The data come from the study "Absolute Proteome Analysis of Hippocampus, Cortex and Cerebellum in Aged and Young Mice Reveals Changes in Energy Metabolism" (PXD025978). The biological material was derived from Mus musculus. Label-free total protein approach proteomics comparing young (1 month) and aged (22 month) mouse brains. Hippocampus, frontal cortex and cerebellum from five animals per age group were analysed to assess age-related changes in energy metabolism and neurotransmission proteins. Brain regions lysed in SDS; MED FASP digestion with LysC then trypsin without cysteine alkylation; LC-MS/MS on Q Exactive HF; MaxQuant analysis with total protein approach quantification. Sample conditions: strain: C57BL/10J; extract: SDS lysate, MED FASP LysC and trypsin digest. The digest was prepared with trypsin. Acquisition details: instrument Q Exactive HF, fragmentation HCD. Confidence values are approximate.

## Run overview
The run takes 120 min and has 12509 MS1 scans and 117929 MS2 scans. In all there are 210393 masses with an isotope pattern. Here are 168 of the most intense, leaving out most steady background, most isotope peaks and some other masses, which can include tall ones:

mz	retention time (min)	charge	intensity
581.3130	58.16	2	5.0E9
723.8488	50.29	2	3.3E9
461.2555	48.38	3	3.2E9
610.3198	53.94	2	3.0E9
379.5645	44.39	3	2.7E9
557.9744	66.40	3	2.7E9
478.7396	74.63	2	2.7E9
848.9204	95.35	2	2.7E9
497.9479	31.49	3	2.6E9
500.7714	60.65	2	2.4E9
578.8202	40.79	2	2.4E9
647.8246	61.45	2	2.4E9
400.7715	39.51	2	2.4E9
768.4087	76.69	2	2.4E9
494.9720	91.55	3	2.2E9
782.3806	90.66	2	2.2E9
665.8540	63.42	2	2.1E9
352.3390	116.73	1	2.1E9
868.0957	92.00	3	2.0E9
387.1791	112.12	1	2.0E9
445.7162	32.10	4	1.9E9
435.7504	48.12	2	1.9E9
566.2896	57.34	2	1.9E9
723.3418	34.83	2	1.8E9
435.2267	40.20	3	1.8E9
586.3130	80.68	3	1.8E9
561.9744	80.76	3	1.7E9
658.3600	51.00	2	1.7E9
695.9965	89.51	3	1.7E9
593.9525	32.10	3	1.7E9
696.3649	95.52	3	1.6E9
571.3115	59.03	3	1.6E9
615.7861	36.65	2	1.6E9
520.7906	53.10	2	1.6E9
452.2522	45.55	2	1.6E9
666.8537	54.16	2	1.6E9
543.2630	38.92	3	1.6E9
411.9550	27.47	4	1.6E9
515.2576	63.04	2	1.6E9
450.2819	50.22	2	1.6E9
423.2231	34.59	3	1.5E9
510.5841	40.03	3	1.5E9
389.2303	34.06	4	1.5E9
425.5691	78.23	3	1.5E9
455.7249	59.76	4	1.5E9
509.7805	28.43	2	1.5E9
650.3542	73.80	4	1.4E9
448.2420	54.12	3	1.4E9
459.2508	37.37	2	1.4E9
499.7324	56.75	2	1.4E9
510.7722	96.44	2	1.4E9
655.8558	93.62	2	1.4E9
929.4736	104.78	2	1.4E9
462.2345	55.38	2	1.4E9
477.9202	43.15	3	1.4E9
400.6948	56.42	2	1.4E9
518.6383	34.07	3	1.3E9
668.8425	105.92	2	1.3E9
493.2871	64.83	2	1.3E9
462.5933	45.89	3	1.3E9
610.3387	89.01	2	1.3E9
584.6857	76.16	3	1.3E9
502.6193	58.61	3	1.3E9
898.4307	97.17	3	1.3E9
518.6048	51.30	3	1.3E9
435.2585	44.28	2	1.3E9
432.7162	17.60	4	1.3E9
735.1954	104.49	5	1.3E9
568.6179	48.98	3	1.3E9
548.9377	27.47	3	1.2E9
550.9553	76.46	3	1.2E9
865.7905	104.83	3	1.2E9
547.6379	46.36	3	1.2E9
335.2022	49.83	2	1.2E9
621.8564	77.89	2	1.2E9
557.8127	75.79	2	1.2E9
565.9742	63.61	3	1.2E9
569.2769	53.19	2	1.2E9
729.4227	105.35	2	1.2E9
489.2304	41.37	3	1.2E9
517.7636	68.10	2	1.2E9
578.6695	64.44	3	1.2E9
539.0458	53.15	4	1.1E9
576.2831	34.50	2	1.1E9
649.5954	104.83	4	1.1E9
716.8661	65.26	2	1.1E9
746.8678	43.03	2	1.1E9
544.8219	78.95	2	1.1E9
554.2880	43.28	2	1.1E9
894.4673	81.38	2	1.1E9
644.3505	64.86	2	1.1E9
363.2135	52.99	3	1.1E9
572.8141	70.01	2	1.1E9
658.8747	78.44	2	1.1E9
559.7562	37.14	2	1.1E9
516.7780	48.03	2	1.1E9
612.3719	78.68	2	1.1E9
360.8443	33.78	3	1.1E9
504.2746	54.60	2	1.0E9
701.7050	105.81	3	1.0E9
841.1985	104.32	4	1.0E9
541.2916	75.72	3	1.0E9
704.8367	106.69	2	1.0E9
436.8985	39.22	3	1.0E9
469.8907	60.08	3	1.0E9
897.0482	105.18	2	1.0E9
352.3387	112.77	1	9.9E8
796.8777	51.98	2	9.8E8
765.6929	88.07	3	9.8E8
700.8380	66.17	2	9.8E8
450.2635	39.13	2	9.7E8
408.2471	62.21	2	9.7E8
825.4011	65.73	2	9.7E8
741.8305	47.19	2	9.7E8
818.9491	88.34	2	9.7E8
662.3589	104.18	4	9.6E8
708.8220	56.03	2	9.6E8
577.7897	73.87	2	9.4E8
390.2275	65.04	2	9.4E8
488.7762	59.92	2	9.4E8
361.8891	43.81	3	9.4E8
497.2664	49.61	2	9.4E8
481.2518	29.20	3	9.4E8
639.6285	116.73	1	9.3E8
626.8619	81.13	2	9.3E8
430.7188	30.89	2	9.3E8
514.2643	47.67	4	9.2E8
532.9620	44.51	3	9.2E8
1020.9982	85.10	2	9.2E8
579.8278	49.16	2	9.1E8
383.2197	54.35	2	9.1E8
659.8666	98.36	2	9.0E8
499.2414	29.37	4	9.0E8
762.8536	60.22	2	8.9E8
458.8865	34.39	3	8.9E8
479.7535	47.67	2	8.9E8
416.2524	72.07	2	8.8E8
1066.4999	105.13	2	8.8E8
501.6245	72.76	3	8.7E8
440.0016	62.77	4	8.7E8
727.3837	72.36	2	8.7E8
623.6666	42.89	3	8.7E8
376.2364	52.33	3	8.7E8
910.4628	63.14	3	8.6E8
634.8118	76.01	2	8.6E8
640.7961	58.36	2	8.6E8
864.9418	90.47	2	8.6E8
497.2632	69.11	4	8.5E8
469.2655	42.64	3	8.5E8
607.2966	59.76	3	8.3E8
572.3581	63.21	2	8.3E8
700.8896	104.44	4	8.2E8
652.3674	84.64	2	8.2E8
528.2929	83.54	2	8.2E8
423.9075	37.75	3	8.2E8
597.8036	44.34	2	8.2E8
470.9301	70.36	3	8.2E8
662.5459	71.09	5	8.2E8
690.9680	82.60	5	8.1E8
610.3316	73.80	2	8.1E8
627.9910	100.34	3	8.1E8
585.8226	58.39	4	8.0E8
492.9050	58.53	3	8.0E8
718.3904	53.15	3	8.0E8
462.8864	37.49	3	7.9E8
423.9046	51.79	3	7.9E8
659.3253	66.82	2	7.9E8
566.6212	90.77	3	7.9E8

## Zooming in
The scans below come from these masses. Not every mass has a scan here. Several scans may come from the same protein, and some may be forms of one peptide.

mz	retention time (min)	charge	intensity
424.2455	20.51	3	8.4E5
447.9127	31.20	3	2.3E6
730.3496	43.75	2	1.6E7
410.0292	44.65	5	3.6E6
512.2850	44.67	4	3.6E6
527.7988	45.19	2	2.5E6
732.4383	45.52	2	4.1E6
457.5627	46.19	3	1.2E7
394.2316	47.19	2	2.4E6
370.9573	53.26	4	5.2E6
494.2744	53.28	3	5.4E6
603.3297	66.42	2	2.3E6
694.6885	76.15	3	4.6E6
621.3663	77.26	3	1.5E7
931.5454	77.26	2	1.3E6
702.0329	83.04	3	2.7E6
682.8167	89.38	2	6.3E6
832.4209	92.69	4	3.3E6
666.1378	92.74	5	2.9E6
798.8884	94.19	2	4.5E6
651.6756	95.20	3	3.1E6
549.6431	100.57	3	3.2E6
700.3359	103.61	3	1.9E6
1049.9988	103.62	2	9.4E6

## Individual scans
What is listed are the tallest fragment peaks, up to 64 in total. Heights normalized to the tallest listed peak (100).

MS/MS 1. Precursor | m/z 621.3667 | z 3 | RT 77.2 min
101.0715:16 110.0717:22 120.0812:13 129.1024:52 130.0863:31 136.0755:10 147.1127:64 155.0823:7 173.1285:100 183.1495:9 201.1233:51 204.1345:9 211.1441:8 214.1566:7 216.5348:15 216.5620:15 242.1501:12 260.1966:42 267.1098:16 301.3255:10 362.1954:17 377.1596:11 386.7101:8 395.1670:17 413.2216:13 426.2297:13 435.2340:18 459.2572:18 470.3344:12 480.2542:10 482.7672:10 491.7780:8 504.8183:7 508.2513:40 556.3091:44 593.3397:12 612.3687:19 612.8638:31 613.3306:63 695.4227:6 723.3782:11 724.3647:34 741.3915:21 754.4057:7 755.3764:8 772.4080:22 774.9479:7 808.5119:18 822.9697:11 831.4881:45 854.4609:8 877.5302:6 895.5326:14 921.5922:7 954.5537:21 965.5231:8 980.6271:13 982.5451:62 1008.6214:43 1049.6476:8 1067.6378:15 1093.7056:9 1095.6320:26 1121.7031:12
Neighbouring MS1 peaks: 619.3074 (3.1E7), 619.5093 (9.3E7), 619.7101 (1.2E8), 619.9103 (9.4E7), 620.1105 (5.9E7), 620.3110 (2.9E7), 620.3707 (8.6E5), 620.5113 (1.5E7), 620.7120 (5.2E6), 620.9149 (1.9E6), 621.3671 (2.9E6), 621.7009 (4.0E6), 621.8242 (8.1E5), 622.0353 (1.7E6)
Identified fragments: {"147.1127": "y1", "204.1345": "y2", "459.2572": "y5", "556.3091": "y6", "613.3306": "y7", "741.3915": "y8", "774.9479": "y15²⁺", "831.4881": "y16²⁺", "201.1233": "b2", "695.4227": "b6", "808.5119": "b7", "895.5326": "b8", "1008.6214": "b9", "504.8183": "b9²⁺", "1121.7031": "b10", "129.1024": "y1-H2O", "130.0863": "y1-NH3", "723.3782": "y8-H2O", "724.3647": "y8-NH3", "362.1954": "y8-H2O²⁺", "822.9697": "y16-NH3²⁺", "877.5302": "b8-H2O", "173.1285": "a2", "980.6271": "a9", "1093.7056": "a10", "155.0823": "GP internal", "183.1495": "PL-CO internal", "211.1441": "PL internal", "214.1566": "LQ-CO internal", "242.1501": "LQ internal", "101.0715": "imm(Q)"}
Candidates:
#1 TVLQRPLSLIQGPPGTGK: confident
Protein: Regulator of nonsense transcripts 1 (Upf1, Q9EPU0)

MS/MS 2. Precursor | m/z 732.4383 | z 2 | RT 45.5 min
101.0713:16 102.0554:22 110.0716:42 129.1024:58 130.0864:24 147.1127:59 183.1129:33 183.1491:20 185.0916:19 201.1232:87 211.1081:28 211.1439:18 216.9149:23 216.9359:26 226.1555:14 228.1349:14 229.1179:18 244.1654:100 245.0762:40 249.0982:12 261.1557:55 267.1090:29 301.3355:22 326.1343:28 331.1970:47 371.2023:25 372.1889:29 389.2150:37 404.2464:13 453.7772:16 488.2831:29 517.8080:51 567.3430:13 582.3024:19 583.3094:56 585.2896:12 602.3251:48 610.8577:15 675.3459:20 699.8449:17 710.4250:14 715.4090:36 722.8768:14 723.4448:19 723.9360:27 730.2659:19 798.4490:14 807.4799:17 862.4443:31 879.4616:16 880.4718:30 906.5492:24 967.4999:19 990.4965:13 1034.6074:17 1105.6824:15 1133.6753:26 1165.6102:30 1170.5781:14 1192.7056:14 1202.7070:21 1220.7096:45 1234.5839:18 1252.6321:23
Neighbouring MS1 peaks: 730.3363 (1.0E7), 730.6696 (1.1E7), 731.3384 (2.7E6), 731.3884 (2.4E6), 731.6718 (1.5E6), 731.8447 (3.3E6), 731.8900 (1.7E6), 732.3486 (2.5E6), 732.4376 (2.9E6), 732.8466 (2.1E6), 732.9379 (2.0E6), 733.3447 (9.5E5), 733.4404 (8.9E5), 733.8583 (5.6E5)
Identified fragments: {"147.1127": "y1", "244.1654": "y2", "331.1970": "y3", "807.4799": "b7", "404.2464": "b7²⁺", "906.5492": "b8", "453.7772": "b8²⁺", "1034.6074": "b9", "517.8080": "b9²⁺", "1133.6753": "b10", "567.3430": "b10²⁺", "1220.7096": "b11", "610.8577": "b11²⁺", "129.1024": "y1-H2O", "130.0864": "y1-NH3", "226.1555": "y2-H2O", "1202.7070": "b11-H2O", "1105.6824": "a10", "101.0713": "imm(Q)", "110.0716": "imm(H)"}
Candidates:
#1 TSRVHLIVQVSPK: confident
Protein: Neurotrimin (Ntm, Q99PJ0)
Probably mixed in: EVDEQM(ox)LNVQNK/2 at m/z 731.85, with b2 229.1179, y2 261.1557, y3 389.2150, y4 488.2831, y5 602.3251, y6 715.4090, y7 862.4443, y8 990.4965

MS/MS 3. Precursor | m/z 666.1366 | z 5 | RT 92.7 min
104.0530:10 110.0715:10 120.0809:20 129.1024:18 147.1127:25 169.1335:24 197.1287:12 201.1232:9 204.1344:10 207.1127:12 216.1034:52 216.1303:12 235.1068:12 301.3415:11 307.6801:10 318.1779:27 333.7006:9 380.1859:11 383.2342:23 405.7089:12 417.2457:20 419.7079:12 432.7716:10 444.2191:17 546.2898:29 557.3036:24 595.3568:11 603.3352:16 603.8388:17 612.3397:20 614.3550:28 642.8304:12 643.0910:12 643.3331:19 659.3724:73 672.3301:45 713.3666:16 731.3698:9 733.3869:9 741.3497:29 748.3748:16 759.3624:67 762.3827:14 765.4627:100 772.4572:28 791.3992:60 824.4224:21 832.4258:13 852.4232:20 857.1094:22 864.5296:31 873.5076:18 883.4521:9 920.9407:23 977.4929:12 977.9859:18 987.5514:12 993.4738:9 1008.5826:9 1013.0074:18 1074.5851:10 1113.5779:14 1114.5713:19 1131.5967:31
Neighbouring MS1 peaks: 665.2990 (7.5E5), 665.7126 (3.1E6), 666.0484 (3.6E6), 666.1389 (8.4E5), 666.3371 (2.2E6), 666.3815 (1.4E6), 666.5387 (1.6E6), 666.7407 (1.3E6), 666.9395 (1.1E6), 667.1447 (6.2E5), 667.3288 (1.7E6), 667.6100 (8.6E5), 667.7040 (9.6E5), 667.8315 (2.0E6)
Identified fragments: {"147.1127": "y1", "614.3550": "y5", "307.6801": "y5²⁺", "832.4258": "y7", "731.3698": "y12²⁺", "852.4232": "y14²⁺", "920.9407": "y15²⁺", "977.4929": "y16²⁺", "1013.0074": "y17²⁺", "713.3666": "y18³⁺", "762.3827": "y19³⁺", "791.3992": "y20³⁺", "824.4224": "y21³⁺", "444.2191": "b4", "557.3036": "b5", "672.3301": "b6", "759.3624": "b7", "380.1859": "b7²⁺", "129.1024": "y1-H2O", "741.3497": "b7-H2O", "419.7079": "b8-H2O²⁺", "642.8304": "b12-H2O²⁺", "643.3331": "b12-NH3²⁺", "169.1335": "PV-CO internal", "197.1287": "PV internal", "207.1127": "SF-CO internal", "235.1068": "SF internal", "104.0530": "imm(M)", "110.0715": "imm(H)", "120.0809": "imm(F)", "977.9859": "y16²⁺ 13C"}
Candidates:
#1 SREAIDSPVSFLALHNQIRNMDSMPELQK: confident
Protein: Regulator of nonsense transcripts 1 (Upf1, Q9EPU0)
Probably mixed in: DRLPLAVVGSNTIIEVNGK/3 at m/z 665.71, with y2 204.1344, y3 318.1779, y4 417.2457, y5 546.2898, b5 595.3568, y6 659.3724, b7 765.4627, y7 772.4572, b8 864.5296, y8 873.5076, y9 987.5514, b10 1008.5826, y10 1074.5851, y11 1131.5967

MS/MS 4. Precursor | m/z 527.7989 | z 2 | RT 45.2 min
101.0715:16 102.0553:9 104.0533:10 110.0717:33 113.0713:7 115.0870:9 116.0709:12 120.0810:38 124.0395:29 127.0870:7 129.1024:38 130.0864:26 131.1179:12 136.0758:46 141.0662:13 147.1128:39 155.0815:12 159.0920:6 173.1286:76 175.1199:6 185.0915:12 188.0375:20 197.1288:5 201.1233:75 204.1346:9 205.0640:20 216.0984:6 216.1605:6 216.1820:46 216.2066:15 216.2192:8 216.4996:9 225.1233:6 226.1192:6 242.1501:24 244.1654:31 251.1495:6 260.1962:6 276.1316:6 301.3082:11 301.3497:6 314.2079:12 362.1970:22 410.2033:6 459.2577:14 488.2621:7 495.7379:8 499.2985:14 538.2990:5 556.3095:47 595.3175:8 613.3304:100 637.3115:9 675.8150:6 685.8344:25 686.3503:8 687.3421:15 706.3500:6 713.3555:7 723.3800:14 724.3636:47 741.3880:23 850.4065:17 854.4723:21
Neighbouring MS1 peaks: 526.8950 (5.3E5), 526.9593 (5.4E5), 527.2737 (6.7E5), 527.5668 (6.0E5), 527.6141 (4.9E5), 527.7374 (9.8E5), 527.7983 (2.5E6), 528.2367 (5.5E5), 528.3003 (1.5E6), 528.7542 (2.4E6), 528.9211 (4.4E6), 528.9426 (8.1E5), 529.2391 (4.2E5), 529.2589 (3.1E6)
Compared with scan 1, this peptide measures about 807.50 Da lighter. Recurring here: scan 1's y1, y2, y5, y6, y7 and y8. Shifted by that mass: scan 1's b9 to 201.1233 (b2 here), b10 to 314.2079 (b3 here).
Identified fragments: {"147.1128": "y1", "204.1346": "y2", "459.2577": "y5", "556.3095": "y6", "613.3304": "y7", "741.3880": "y8", "854.4723": "y9", "201.1233": "b2", "314.2079": "b3", "129.1024": "y1-H2O", "130.0864": "y1-NH3", "538.2990": "y6-H2O", "595.3175": "y7-H2O", "723.3800": "y8-H2O", "724.3636": "y8-NH3", "173.1286": "a2", "127.0870": "GP-CO internal", "155.0815": "GP internal", "216.0984": "GTG internal", "242.1501": "IQ internal", "410.2033": "PPGTG internal", "101.0715": "imm(Q)"}
Candidates:
#1 SLIQGPPGTGK: confident
Protein: Regulator of nonsense transcripts 1 (Upf1, Q9EPU0)

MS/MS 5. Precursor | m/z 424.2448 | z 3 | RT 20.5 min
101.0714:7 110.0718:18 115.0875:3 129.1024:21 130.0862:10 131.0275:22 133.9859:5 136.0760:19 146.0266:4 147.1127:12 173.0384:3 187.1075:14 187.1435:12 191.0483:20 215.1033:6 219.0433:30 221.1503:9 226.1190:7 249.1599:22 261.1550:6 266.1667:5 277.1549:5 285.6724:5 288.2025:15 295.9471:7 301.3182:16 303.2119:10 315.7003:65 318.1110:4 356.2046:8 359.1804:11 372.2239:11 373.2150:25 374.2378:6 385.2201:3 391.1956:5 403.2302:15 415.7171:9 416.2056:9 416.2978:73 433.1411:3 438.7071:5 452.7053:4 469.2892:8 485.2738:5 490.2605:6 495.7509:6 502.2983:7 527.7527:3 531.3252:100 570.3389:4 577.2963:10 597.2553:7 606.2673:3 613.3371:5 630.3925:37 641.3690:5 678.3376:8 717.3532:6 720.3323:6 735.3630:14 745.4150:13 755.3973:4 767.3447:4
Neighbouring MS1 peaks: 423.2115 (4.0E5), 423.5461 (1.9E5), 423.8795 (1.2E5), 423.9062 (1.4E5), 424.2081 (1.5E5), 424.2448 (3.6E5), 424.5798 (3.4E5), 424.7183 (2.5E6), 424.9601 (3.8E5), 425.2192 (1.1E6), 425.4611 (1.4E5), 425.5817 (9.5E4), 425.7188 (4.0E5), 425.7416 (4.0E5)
Identified fragments: {"147.1127": "y1", "261.1550": "y2", "374.2378": "y3", "502.2983": "y4", "356.2046": "b3", "469.2892": "b4", "570.3389": "b5", "285.6724": "b5²⁺", "641.3690": "b6", "385.2201": "b7²⁺", "129.1024": "y1-H2O", "130.0862": "y1-NH3", "485.2738": "y4-NH3", "613.3371": "y5-NH3", "277.1549": "b5-NH3²⁺", "101.0714": "imm(Q)"}
Candidates:
#1 ARQITAQQINK: fairly confident
Protein: Regulator of nonsense transcripts 1 (Upf1, Q9EPU0)
Probably mixed in: CDVDIRK/2 at m/z 424.72, with b2 219.0433, y2 303.2119, b3 318.1110, y3 416.2978, b4 433.1411, y4 531.3252, y5 630.3925

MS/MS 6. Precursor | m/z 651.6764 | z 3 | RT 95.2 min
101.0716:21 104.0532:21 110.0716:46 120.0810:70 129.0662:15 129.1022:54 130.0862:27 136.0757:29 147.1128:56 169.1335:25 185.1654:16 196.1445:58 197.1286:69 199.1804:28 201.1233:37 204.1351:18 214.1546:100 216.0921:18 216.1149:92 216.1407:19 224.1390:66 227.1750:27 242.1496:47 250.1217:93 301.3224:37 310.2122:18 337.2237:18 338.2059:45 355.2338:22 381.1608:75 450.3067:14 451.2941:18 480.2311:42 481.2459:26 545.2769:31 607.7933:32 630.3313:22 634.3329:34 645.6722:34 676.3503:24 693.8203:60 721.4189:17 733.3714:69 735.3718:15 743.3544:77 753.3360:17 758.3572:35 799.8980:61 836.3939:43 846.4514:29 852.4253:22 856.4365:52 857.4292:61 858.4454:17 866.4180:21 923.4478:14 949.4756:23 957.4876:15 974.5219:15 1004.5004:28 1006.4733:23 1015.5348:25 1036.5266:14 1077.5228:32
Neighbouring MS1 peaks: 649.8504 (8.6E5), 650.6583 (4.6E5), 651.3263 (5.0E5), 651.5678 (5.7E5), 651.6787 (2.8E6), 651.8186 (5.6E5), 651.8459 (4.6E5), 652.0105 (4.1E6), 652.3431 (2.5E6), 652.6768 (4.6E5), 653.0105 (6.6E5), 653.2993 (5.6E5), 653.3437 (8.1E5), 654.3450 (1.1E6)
Identified fragments: {"147.1128": "y1", "250.1217": "y2", "381.1608": "y3", "480.2311": "y4", "676.3503": "y6", "733.3714": "y7", "846.4514": "y8", "974.5219": "y9", "1077.5228": "y10", "607.7933": "y11²⁺", "693.8203": "y13²⁺", "743.3544": "y14²⁺", "799.8980": "y15²⁺", "856.4365": "y16²⁺", "242.1496": "b2", "355.2338": "b3", "129.1022": "y1-H2O", "130.0862": "y1-NH3", "957.4876": "y9-NH3", "224.1390": "b2-H2O", "337.2237": "b3-H2O", "338.2059": "b3-NH3", "450.3067": "b4-H2O", "451.2941": "b4-NH3", "721.4189": "b7-H2O", "481.2459": "b9-H2O²⁺", "545.2769": "b10-H2O²⁺", "630.3313": "b12-H2O²⁺", "101.0716": "a1", "214.1546": "a2", "645.6722": "precursor-H2O³⁺", "169.1335": "PV-CO internal", "197.1286": "PV internal", "199.1804": "LI-CO internal", "227.1750": "LI internal", "104.0532": "imm(M)", "110.0716": "imm(H)"}
Candidates:
#1 QLILVGDHCQLGPVVMCK: confident
Protein: Regulator of nonsense transcripts 1 (Upf1, Q9EPU0)

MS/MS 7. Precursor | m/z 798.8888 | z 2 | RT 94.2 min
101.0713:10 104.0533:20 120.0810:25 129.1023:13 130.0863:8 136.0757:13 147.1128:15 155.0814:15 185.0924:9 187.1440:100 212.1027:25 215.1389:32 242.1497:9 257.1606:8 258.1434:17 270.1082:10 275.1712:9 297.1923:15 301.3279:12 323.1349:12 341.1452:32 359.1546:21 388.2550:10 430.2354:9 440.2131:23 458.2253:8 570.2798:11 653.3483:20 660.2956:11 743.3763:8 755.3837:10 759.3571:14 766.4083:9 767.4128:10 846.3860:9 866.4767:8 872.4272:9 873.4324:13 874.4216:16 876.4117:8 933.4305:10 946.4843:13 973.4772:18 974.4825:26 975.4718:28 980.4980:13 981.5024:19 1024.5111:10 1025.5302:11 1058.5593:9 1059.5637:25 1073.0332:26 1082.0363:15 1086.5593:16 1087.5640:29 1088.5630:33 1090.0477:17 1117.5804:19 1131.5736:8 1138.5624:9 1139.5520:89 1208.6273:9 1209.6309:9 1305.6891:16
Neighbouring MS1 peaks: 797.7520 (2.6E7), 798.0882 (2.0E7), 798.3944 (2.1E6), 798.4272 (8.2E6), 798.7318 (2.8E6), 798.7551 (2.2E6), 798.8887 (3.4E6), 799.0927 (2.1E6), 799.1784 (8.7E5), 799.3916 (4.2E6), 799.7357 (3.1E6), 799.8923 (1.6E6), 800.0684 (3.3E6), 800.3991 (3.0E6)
Identified fragments: {"147.1128": "y1", "755.3837": "y5", "1139.5520": "y9", "570.2798": "y9²⁺", "359.1546": "b4", "458.2253": "b5", "129.1023": "y1-H2O", "130.0863": "y1-NH3", "270.1082": "b3-H2O", "341.1452": "b4-H2O", "440.2131": "b5-H2O", "258.1434": "SAV internal", "660.2956": "PSAEFQ internal", "101.0713": "imm(Q)", "120.0810": "imm(F)"}
Candidates:
#1 EASAVPSAEFQWFK: fairly confident
Protein: Neurotrimin (Ntm, Q99PJ0)

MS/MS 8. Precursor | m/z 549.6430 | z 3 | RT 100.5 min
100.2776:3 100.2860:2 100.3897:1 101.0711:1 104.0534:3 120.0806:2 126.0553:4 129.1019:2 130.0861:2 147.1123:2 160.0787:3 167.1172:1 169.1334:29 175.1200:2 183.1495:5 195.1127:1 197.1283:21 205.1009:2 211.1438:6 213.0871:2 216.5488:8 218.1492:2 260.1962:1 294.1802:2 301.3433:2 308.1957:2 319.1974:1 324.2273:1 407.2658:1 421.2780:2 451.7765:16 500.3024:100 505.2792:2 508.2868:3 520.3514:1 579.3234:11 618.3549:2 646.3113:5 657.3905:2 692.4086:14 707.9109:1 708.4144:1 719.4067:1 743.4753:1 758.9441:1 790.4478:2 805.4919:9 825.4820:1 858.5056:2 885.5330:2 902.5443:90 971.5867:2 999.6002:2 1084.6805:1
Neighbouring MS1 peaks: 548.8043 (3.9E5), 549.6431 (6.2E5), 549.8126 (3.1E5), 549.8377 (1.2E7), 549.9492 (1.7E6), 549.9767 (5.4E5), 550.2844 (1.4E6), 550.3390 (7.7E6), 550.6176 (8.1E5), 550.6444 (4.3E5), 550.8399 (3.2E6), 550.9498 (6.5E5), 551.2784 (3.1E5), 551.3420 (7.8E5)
Identified fragments: {"147.1123": "y1", "260.1962": "y2", "743.4753": "y6", "858.5056": "y7", "971.5867": "y8", "657.3905": "y11²⁺", "707.9109": "y12²⁺", "129.1019": "y1-H2O", "130.0861": "y1-NH3", "205.1009": "a2", "101.0711": "imm(Q)", "104.0534": "imm(M)", "708.4144": "y12²⁺ 13C"}
Candidates:
#1 MTTTQILDVVRELK: fairly confident
Protein: Protein zyg-11 homolog B (Zyg11b, Q3UFS0)
Probably mixed in: VPPLIASFVR/2 at m/z 549.84, with y1 175.1200, b2 197.1283, b3 294.1802, b4 407.2658, y4 508.2868, b5 520.3514, y5 579.3234, y6 692.4086, y7 805.4919, b8 825.4820, y8 902.5443, y9 999.6002

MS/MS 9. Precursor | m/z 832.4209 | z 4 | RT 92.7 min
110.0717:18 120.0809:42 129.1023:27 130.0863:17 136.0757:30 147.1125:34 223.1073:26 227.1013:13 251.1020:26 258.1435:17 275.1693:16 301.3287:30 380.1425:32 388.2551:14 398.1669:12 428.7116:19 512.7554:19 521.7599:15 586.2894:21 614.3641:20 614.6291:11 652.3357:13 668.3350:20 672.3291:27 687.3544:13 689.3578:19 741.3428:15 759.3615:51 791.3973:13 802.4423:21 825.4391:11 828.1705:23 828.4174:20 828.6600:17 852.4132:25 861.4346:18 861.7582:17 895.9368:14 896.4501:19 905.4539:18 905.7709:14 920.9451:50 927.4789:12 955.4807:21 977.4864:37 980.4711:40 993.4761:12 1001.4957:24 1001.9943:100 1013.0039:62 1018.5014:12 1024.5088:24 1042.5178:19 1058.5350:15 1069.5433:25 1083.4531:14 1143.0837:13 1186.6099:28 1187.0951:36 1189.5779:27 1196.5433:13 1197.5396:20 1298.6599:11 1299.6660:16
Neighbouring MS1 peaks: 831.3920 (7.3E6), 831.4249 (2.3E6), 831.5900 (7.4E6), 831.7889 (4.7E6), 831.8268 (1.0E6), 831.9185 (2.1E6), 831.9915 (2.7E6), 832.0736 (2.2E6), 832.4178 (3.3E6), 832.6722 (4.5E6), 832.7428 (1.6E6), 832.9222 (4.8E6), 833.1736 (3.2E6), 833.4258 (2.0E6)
Same neutral mass as scan 3, in a different charge state and at about the same time. Shared peaks include scan 3's b6, b7, y1, y14²⁺, y15²⁺, y16²⁺, y17²⁺ and y20³⁺.
Identified fragments: {"147.1125": "y1", "275.1693": "y2", "388.2551": "y3", "852.4132": "y14²⁺", "920.9451": "y15²⁺", "977.4864": "y16²⁺", "1013.0039": "y17²⁺", "1069.5433": "y18²⁺", "1143.0837": "y19²⁺", "791.3973": "y20³⁺", "672.3291": "b6", "759.3615": "b7", "428.7116": "b8²⁺", "955.4807": "b9", "1042.5178": "b10", "521.7599": "b10²⁺", "1189.5779": "b11", "687.3544": "b13²⁺", "861.4346": "b23³⁺", "980.4711": "b26³⁺", "129.1023": "y1-H2O", "130.0863": "y1-NH3", "258.1435": "y2-NH3", "741.3428": "b7-H2O", "1024.5088": "b10-H2O", "512.7554": "b10-H2O²⁺", "586.2894": "b11-H2O²⁺", "828.1705": "precursor-NH3⁴⁺", "227.1013": "PE internal", "110.0717": "imm(H)", "120.0809": "imm(F)", "828.4174": "precursor-NH3⁴⁺ 13C"}
Candidates:
#1 SREAIDSPVSFLALHNQIRNMDSMPELQK: confident
Protein: Regulator of nonsense transcripts 1 (Upf1, Q9EPU0)

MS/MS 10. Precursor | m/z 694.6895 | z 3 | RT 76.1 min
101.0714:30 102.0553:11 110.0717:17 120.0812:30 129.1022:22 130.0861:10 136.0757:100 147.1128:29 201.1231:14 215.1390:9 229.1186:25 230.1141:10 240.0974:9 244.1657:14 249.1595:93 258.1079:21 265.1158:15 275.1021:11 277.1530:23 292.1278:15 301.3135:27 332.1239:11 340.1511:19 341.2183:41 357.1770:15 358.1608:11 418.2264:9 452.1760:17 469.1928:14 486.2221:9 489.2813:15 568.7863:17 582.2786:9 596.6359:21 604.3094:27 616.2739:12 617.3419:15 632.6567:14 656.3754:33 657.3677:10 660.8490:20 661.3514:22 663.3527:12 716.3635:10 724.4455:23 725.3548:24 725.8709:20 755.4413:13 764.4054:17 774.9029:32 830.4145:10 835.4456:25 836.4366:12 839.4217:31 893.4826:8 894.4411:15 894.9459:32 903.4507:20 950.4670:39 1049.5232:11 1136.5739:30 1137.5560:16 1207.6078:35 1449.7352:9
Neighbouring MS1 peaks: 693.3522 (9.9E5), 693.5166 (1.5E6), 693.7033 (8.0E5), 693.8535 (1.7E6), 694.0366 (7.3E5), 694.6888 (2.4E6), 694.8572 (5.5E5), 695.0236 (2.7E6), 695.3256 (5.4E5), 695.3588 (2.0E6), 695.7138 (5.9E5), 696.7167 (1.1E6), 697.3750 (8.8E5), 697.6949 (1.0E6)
Identified fragments: {"147.1128": "y1", "489.2813": "y4", "617.3419": "y5", "764.4054": "y6", "835.4456": "y7", "418.2264": "y7²⁺", "950.4670": "y8", "1049.5232": "y9", "1136.5739": "y10", "568.7863": "y10²⁺", "1207.6078": "y11", "604.3094": "y11²⁺", "660.8490": "y12²⁺", "1449.7352": "y13", "774.9029": "y14²⁺", "839.4217": "y15²⁺", "903.4507": "y16²⁺", "277.1530": "b2", "129.1022": "y1-H2O", "130.0861": "y1-NH3", "716.3635": "y13-H2O²⁺", "830.4145": "y15-H2O²⁺", "894.4411": "y16-H2O²⁺", "894.9459": "b16-H2O²⁺", "249.1595": "a2", "201.1231": "EV-CO internal", "229.1186": "EV internal", "230.1141": "QE-CO internal", "240.0974": "QE-H2O internal", "258.1079": "QE internal", "292.1278": "YQ internal", "340.1511": "EVE-H2O internal", "357.1770": "QEV internal", "358.1608": "EVE internal", "486.2221": "QEVE internal", "101.0714": "imm(Q)", "102.0553": "imm(E)", "120.0812": "imm(F)", "136.0757": "imm(Y)", "661.3514": "y12²⁺ 13C"}
Candidates:
#1 LYQEVEIASVDAFQGREK: confident
Protein: Regulator of nonsense transcripts 1 (Upf1, Q9EPU0)

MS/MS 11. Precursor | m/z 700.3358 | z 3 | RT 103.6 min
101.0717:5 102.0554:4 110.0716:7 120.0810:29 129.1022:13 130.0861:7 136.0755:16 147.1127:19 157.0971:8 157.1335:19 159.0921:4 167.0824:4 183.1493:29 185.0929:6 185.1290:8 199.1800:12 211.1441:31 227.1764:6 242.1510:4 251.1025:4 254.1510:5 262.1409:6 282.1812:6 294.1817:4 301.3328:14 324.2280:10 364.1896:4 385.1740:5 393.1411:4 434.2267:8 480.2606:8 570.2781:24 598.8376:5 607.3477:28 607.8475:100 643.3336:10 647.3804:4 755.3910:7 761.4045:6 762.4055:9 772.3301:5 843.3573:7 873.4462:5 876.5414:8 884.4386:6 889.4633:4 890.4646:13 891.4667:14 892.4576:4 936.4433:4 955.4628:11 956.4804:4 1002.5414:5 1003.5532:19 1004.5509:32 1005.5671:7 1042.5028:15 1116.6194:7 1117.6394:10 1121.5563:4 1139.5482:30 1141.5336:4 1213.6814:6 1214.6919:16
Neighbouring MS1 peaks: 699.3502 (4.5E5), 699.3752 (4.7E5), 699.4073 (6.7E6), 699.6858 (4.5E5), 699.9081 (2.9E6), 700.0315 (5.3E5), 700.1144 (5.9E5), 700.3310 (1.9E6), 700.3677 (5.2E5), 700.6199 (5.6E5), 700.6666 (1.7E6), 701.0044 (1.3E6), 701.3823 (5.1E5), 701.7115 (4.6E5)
Against scan 7, the neutral mass is about 502.22 Da heavier. The peaks in common include scan 7's y1, y5, y9 and y9²⁺.
Identified fragments: {"147.1127": "y1", "294.1817": "y2", "480.2606": "y3", "755.3910": "y5", "884.4386": "y6", "955.4628": "y7", "1042.5028": "y8", "1139.5482": "y9", "570.2781": "y9²⁺", "129.1022": "y1-H2O", "130.0861": "y1-NH3", "1121.5563": "y9-H2O", "254.1510": "b3-H2O", "772.3301": "b8-H2O", "843.3573": "b9-H2O", "385.1740": "PSAE internal", "101.0717": "imm(Q)", "102.0554": "imm(E)", "120.0810": "imm(F)", "159.0921": "imm(W)"}
Candidates:
#1 GTLQCEASAVPSAEFQWFK: fairly confident
Protein: Neurotrimin (Ntm, Q99PJ0)

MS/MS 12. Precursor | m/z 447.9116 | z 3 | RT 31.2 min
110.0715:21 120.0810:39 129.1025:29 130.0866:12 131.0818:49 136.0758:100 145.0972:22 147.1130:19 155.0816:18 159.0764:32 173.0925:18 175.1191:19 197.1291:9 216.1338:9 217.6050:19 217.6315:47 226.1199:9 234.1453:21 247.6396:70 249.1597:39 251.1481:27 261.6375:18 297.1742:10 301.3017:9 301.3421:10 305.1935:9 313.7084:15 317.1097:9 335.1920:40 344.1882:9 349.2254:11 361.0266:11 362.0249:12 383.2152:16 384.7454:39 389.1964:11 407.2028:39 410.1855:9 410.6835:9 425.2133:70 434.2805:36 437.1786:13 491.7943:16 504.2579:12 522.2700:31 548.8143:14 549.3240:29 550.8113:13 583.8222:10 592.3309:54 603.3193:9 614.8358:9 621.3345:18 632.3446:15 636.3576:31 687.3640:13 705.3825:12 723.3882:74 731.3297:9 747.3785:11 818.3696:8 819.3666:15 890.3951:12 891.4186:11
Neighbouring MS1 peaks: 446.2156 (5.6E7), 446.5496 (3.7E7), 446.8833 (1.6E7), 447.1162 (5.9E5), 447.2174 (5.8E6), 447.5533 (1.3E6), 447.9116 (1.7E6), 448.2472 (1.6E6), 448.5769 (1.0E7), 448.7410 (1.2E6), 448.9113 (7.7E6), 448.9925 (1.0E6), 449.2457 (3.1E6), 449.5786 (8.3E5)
Identified fragments: {"175.1191": "y1", "313.7084": "y5²⁺", "349.2254": "y6²⁺", "384.7454": "y7²⁺", "434.2805": "y8²⁺", "491.7943": "y9²⁺", "548.8143": "y10²⁺", "592.3309": "y11²⁺", "159.0764": "b2", "305.1935": "y5-NH3²⁺", "583.8222": "y11-NH3²⁺", "131.0818": "a2", "317.1097": "SND internal"}
Candidates:
#1 SASNDVAAPVVRR: confident
Protein: Neurotrimin (Ntm, Q99PJ0)

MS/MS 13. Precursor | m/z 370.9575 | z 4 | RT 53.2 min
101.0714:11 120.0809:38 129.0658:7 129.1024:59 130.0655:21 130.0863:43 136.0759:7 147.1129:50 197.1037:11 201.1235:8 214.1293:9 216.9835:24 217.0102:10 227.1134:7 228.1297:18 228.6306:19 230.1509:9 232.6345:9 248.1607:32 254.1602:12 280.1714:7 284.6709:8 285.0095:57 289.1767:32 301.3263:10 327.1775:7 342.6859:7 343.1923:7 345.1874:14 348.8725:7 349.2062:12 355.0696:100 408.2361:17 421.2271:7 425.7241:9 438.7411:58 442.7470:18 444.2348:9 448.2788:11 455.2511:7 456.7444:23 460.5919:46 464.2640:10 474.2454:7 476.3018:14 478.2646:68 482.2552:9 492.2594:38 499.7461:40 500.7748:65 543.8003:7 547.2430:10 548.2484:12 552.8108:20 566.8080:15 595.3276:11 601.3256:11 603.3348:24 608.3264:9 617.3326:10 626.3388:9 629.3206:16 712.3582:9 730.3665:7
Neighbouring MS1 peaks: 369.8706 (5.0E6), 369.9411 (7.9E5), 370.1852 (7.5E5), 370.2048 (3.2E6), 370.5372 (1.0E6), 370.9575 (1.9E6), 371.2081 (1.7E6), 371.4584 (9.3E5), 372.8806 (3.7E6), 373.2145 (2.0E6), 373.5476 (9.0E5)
Identified fragments: {"147.1129": "y1", "248.1607": "y2", "438.7411": "y7²⁺", "460.5919": "y11³⁺", "345.1874": "b3", "492.2594": "b4", "543.8003": "b9²⁺", "617.3326": "b10²⁺", "129.1024": "y1-H2O", "130.0863": "y1-NH3", "230.1509": "y2-H2O", "327.1775": "b3-H2O", "474.2454": "b4-H2O", "608.3264": "b10-H2O²⁺", "464.2640": "a4", "482.2552": "PRPM internal", "629.3206": "PRPMF internal", "730.3665": "PRPMFT internal", "120.0809": "imm(F)"}
Candidates:
#1 TSRFLPRPMFTK: confident
Protein: Glutathione S-transferase Mu 7 (Gstm7, Q80W21)

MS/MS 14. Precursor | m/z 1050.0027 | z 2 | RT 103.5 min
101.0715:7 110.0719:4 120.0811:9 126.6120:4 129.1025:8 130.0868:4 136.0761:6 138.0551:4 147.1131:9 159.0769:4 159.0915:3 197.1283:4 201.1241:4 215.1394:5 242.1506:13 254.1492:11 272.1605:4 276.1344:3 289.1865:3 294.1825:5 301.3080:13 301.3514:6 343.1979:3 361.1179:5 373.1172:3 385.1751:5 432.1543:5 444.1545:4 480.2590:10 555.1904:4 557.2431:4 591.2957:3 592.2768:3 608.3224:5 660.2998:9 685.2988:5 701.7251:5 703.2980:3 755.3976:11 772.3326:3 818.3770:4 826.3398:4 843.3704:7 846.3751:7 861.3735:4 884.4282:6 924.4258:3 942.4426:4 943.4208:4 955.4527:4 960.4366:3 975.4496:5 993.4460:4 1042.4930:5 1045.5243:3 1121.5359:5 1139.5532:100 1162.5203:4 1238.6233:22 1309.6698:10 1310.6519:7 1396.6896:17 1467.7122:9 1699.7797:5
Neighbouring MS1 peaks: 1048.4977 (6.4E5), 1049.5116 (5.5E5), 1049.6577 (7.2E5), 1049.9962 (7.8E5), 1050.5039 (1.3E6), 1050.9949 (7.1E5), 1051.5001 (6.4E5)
The same neutral mass as scan 11, in a different charge state and at about the same time. The peaks in common include scan 11's y1, y2, y3, y5, y6, y7, y8 and y9.
Identified fragments: {"147.1131": "y1", "294.1825": "y2", "480.2590": "y3", "608.3224": "y4", "755.3976": "y5", "884.4282": "y6", "955.4527": "y7", "1042.4930": "y8", "1139.5532": "y9", "1238.6233": "y10", "1309.6698": "y11", "1396.6896": "y12", "1467.7122": "y13", "1699.7797": "y15", "159.0769": "b2", "272.1605": "b3", "703.2980": "b7", "861.3735": "b9", "960.4366": "b10", "129.1025": "y1-H2O", "130.0868": "y1-NH3", "591.2957": "y4-NH3", "1121.5359": "y9-H2O", "254.1492": "b3-H2O", "685.2988": "b7-H2O", "772.3326": "b8-H2O", "843.3704": "b9-H2O", "942.4426": "b10-H2O", "943.4208": "b10-NH3", "197.1283": "VP internal", "215.1394": "TL internal", "242.1506": "LQ internal", "276.1344": "FQ internal", "343.1979": "TLQ internal", "361.1179": "QCE internal", "432.1543": "QCEA internal", "660.2998": "PSAEFQ internal", "101.0715": "imm(Q)", "120.0811": "imm(F)", "159.0915": "imm(W)"}
Candidates:
#1 GTLQCEASAVPSAEFQWFK: confident
Protein: Neurotrimin (Ntm, Q99PJ0)

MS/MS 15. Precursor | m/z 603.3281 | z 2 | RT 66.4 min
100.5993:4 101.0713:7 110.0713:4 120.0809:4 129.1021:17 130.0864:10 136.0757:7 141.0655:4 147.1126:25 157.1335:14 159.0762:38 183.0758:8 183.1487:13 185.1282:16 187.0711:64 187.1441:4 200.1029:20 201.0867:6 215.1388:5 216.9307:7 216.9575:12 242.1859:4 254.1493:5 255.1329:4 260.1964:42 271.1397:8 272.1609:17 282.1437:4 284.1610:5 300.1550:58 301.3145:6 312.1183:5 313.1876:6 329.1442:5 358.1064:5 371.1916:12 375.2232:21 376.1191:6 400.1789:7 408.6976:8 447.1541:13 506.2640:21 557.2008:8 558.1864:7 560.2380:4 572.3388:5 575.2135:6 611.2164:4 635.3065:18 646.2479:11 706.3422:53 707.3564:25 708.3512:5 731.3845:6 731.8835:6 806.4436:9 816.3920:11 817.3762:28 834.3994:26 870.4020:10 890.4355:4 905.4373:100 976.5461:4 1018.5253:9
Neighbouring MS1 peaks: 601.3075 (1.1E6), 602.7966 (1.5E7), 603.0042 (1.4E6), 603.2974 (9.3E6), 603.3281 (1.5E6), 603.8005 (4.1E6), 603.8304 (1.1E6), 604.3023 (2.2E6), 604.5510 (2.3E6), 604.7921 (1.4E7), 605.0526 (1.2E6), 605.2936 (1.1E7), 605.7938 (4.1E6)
Identified fragments: none
Candidates: unidentified
Some peaks fit a peptide that may have been co-isolated: DAIAQAEMDLK/2 at m/z 602.80, with y1 147.1126, b2 187.0711, y2 260.1964, b3 300.1550, b4 371.1916, y3 375.2232, y4 506.2640, y5 635.3065, y6 706.3422, y7 834.3994, y8 905.4373, y9 1018.5253

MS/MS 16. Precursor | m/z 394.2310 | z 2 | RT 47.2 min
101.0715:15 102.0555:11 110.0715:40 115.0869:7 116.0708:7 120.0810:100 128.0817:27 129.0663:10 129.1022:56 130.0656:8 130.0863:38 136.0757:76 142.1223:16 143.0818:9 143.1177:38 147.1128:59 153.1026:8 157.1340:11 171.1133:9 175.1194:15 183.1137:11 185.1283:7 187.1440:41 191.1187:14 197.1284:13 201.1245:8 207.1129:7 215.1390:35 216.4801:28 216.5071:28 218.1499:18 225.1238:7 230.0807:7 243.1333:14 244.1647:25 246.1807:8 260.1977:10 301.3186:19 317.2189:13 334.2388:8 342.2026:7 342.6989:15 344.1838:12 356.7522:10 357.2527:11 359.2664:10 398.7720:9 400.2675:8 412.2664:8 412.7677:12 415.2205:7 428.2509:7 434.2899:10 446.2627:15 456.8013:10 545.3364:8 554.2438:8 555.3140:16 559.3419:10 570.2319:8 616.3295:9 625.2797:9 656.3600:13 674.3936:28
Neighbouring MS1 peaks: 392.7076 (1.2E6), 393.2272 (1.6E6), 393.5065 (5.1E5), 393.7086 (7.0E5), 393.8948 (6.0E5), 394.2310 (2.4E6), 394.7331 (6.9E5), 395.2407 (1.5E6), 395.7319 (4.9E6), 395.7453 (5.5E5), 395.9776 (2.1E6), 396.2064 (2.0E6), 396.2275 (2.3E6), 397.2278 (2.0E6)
Identified fragments: {"147.1128": "y1", "260.1977": "y2", "317.2189": "y3", "446.2627": "y4", "559.3419": "y5", "342.2026": "b3", "129.1022": "y1-H2O", "130.0863": "y1-NH3", "428.2509": "y4-H2O", "201.1245": "a2", "102.0555": "imm(E)"}
Candidates:
#1 VELEGLK: tentative
#2 LDLGELK: doubtful
More than one peptide fits the precursor and some of the fragments.
Protein: High affinity cGMP-specific 3',5'-cyclic phosphodiesterase 9A (Pde9a, O70628), if the peptide is right

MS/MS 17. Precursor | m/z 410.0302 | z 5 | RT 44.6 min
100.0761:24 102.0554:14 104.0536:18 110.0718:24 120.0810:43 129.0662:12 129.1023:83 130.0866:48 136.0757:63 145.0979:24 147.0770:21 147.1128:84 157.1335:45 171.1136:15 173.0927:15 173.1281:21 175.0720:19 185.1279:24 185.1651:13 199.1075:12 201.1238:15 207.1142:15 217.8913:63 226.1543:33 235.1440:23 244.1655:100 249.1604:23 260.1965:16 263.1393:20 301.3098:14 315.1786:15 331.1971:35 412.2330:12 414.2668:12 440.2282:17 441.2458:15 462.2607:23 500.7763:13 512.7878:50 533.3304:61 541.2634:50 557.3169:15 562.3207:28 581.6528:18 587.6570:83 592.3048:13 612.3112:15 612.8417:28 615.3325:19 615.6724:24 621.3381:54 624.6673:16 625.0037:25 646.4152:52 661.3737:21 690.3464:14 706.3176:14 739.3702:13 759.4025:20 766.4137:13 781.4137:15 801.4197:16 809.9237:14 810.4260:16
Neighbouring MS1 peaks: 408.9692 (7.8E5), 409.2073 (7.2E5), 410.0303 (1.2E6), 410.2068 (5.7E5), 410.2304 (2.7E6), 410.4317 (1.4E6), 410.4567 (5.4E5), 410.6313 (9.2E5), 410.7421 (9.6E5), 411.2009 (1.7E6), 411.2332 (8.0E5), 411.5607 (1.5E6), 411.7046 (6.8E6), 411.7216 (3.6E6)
Identified fragments: {"147.1128": "y1", "244.1655": "y2", "331.1971": "y3", "462.2607": "y7²⁺", "512.7878": "y8²⁺", "562.3207": "y9²⁺", "612.8417": "y10²⁺", "661.3737": "y11²⁺", "441.2458": "y11³⁺", "587.6570": "y15³⁺", "621.3381": "y16³⁺", "185.1279": "b2", "129.1023": "y1-H2O", "130.0866": "y1-NH3", "226.1543": "y2-H2O", "157.1335": "a2", "315.1786": "TGR internal", "412.2330": "TGRP internal", "102.0554": "imm(E)", "110.0718": "imm(H)"}
Candidates:
#1 IATGRPEPTVTWRHISPK: confident
Protein: Neurotrimin (Ntm, Q99PJ0)

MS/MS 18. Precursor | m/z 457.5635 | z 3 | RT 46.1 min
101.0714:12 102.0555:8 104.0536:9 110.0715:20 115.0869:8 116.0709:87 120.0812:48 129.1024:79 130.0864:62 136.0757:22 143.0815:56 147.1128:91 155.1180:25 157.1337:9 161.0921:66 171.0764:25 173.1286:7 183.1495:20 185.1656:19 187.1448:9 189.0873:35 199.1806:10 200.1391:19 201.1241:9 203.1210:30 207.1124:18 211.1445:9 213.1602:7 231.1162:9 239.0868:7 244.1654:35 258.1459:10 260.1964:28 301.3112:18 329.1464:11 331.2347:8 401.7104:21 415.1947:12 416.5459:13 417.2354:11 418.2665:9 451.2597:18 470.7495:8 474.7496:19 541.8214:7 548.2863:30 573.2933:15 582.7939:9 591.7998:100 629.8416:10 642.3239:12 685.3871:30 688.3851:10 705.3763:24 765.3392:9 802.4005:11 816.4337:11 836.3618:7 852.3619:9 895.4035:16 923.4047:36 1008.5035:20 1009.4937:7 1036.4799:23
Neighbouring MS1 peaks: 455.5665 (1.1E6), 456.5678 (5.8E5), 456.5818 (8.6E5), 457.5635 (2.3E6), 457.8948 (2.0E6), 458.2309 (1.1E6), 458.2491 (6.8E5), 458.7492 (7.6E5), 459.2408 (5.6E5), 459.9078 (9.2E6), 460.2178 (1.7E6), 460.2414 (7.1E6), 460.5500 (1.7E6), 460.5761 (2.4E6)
Identified fragments: {"147.1128": "y1", "260.1964": "y2", "331.2347": "y3", "418.2665": "y4", "417.2354": "y7²⁺", "474.7496": "y8²⁺", "548.2863": "y9²⁺", "591.7998": "y10²⁺", "642.3239": "y11²⁺", "189.0873": "b2", "129.1024": "y1-H2O", "130.0864": "y1-NH3", "201.1241": "y4-NH3²⁺", "816.4337": "y7-NH3", "582.7939": "y10-H2O²⁺", "171.0764": "b2-H2O", "161.0921": "a2", "101.0714": "imm(Q)", "104.0536": "imm(M)", "120.0812": "imm(F)"}
Candidates:
#1 STSFDRMQSALK: confident
Protein: Regulator of nonsense transcripts 1 (Upf1, Q9EPU0)

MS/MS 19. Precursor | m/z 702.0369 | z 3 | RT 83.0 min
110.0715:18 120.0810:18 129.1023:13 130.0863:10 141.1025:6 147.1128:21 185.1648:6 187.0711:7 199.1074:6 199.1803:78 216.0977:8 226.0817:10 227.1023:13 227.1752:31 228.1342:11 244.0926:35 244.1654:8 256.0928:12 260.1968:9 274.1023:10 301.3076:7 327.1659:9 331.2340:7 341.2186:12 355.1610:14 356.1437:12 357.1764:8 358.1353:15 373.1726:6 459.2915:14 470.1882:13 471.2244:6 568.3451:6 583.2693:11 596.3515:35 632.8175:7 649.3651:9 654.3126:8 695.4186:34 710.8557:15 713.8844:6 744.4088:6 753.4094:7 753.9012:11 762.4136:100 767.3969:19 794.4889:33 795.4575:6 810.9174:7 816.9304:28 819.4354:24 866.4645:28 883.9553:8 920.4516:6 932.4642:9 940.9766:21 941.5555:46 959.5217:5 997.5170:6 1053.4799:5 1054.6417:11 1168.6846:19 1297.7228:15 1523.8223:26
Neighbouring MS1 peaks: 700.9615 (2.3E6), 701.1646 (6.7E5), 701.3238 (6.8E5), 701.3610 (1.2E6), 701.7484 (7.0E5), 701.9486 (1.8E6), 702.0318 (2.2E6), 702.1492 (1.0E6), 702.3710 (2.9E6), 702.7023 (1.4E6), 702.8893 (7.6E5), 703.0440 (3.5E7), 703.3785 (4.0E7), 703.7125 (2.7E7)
Identified fragments: {"147.1128": "y1", "260.1968": "y2", "920.4516": "y9", "654.3126": "y12²⁺", "710.8557": "y13²⁺", "767.3969": "y14²⁺", "816.9304": "y15²⁺", "866.4645": "y16²⁺", "959.5217": "y18²⁺", "187.0711": "b2", "274.1023": "b3", "373.1726": "b4", "129.1023": "y1-H2O", "130.0863": "y1-NH3", "256.0928": "b3-H2O", "355.1610": "b4-H2O"}
Candidates:
#1 ADSVVVLLCRQPCASQSSLK: confident
Protein: Regulator of nonsense transcripts 1 (Upf1, Q9EPU0)

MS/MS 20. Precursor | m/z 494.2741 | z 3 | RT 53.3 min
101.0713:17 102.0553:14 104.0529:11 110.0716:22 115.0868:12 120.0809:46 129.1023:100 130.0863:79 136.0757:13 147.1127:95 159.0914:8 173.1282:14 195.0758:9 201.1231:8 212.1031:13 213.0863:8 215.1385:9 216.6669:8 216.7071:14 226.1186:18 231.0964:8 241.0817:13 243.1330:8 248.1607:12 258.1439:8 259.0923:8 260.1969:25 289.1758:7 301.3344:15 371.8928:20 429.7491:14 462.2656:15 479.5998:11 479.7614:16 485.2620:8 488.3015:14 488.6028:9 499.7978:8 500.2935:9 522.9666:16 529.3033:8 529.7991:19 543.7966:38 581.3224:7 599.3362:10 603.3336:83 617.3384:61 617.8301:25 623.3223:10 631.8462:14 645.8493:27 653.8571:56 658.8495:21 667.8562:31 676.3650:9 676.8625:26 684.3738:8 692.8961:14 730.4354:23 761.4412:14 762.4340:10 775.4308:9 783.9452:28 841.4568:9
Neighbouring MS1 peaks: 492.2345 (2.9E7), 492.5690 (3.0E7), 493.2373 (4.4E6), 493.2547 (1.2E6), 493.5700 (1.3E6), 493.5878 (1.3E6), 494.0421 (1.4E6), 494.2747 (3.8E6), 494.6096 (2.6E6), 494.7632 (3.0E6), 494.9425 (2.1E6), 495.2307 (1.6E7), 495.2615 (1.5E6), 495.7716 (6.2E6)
The same neutral mass as scan 13, at another charge and at about the same time. Recurring here: that scan's b9²⁺, y1 and y2.
Identified fragments: {"147.1127": "y1", "248.1607": "y2", "623.3223": "y5", "429.7491": "b7²⁺", "543.7966": "b9²⁺", "667.8562": "b11²⁺", "129.1023": "y1-H2O", "130.0863": "y1-NH3", "658.8495": "b11-H2O²⁺", "488.6028": "precursor-NH3³⁺", "104.0529": "imm(M)", "120.0809": "imm(F)"}
Candidates:
#1 TSRFLPRPMFTK: fairly confident
Protein: Glutathione S-transferase Mu 7 (Gstm7, Q80W21)

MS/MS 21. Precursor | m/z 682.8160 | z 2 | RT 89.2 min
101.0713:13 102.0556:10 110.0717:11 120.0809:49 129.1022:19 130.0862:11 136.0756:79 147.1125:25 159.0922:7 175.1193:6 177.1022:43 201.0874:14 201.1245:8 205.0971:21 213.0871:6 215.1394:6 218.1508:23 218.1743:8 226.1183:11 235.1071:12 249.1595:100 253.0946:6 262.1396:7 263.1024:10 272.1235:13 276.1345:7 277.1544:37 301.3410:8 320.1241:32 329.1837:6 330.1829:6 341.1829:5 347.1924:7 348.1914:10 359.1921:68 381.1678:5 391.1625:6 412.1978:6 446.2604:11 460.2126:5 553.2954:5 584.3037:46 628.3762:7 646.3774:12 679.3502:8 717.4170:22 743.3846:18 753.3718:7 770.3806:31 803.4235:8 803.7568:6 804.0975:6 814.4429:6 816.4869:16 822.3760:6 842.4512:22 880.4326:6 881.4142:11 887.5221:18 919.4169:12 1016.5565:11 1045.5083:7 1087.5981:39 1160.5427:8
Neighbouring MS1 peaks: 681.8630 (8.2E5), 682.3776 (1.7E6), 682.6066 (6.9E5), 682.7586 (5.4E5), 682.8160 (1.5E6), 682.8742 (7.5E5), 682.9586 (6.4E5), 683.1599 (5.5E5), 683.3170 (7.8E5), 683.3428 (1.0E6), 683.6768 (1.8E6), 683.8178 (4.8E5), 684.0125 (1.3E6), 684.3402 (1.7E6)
Identified fragments: {"147.1125": "y1", "262.1396": "y2", "359.1921": "y3", "584.3037": "y5", "770.3806": "y6", "1045.5083": "y8", "1160.5427": "y9", "205.0971": "b2", "320.1241": "b3", "129.1022": "y1-H2O", "130.0862": "y1-NH3", "341.1829": "y3-H2O", "880.4326": "y7-H2O", "881.4142": "y7-NH3", "177.1022": "a2", "391.1625": "DFQ internal", "412.1978": "QWP internal", "101.0713": "imm(Q)", "120.0809": "imm(F)", "159.0922": "imm(W)"}
Candidates:
#1 GFDFQWPQPDK: confident
Protein: Regulator of nonsense transcripts 1 (Upf1, Q9EPU0)

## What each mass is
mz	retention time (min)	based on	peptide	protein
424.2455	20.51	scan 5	ARQITAQQINK	Upf1
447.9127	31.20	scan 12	SASNDVAAPVVRR	Ntm
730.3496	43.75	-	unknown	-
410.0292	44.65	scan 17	IATGRPEPTVTWRHISPK	Ntm
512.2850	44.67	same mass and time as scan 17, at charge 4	IATGRPEPTVTWRHISPK	Ntm
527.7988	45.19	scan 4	SLIQGPPGTGK	Upf1
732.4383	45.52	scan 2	TSRVHLIVQVSPK	Ntm
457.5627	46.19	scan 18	STSFDRMQSALK	Upf1
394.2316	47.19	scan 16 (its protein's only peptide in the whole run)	VELEGLK (uncertain)	Pde9a, if the peptide is right (rests on one peptide)
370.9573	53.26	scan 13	TSRFLPRPMFTK	Gstm7
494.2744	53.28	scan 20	TSRFLPRPMFTK	Gstm7
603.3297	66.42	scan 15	unknown	-
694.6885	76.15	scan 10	LYQEVEIASVDAFQGREK	Upf1
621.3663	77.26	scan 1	TVLQRPLSLIQGPPGTGK	Upf1
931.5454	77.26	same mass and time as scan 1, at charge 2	TVLQRPLSLIQGPPGTGK	Upf1
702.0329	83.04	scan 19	ADSVVVLLCRQPCASQSSLK	Upf1
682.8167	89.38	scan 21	GFDFQWPQPDK	Upf1
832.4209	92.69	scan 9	SREAIDSPVSFLALHNQIRNMDSMPELQK	Upf1
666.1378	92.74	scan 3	SREAIDSPVSFLALHNQIRNMDSMPELQK	Upf1
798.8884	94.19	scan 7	EASAVPSAEFQWFK	Ntm
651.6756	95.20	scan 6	QLILVGDHCQLGPVVMCK	Upf1
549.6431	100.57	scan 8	MTTTQILDVVRELK	Zyg11b
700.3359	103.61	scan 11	GTLQCEASAVPSAEFQWFK	Ntm
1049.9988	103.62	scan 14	GTLQCEASAVPSAEFQWFK	Ntm

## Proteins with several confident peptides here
- Scans 1, 3, 4, 5, 6, 9, 10, 18, 19 and 21: 9 peptides of Regulator of nonsense transcripts 1 (Upf1, Q9EPU0). These scans cover residues 196-215, 249-259, 423-434, 487-504, 554-582, 662-679, 740-750 and 823-840 of its 1124 residues.
- Scans 2, 7, 11, 12, 14 and 17: 5 peptides of Neurotrimin (Ntm, Q99PJ0). These scans cover residues 125-137, 158-175, 202-214 and 239-257 of its 344 residues.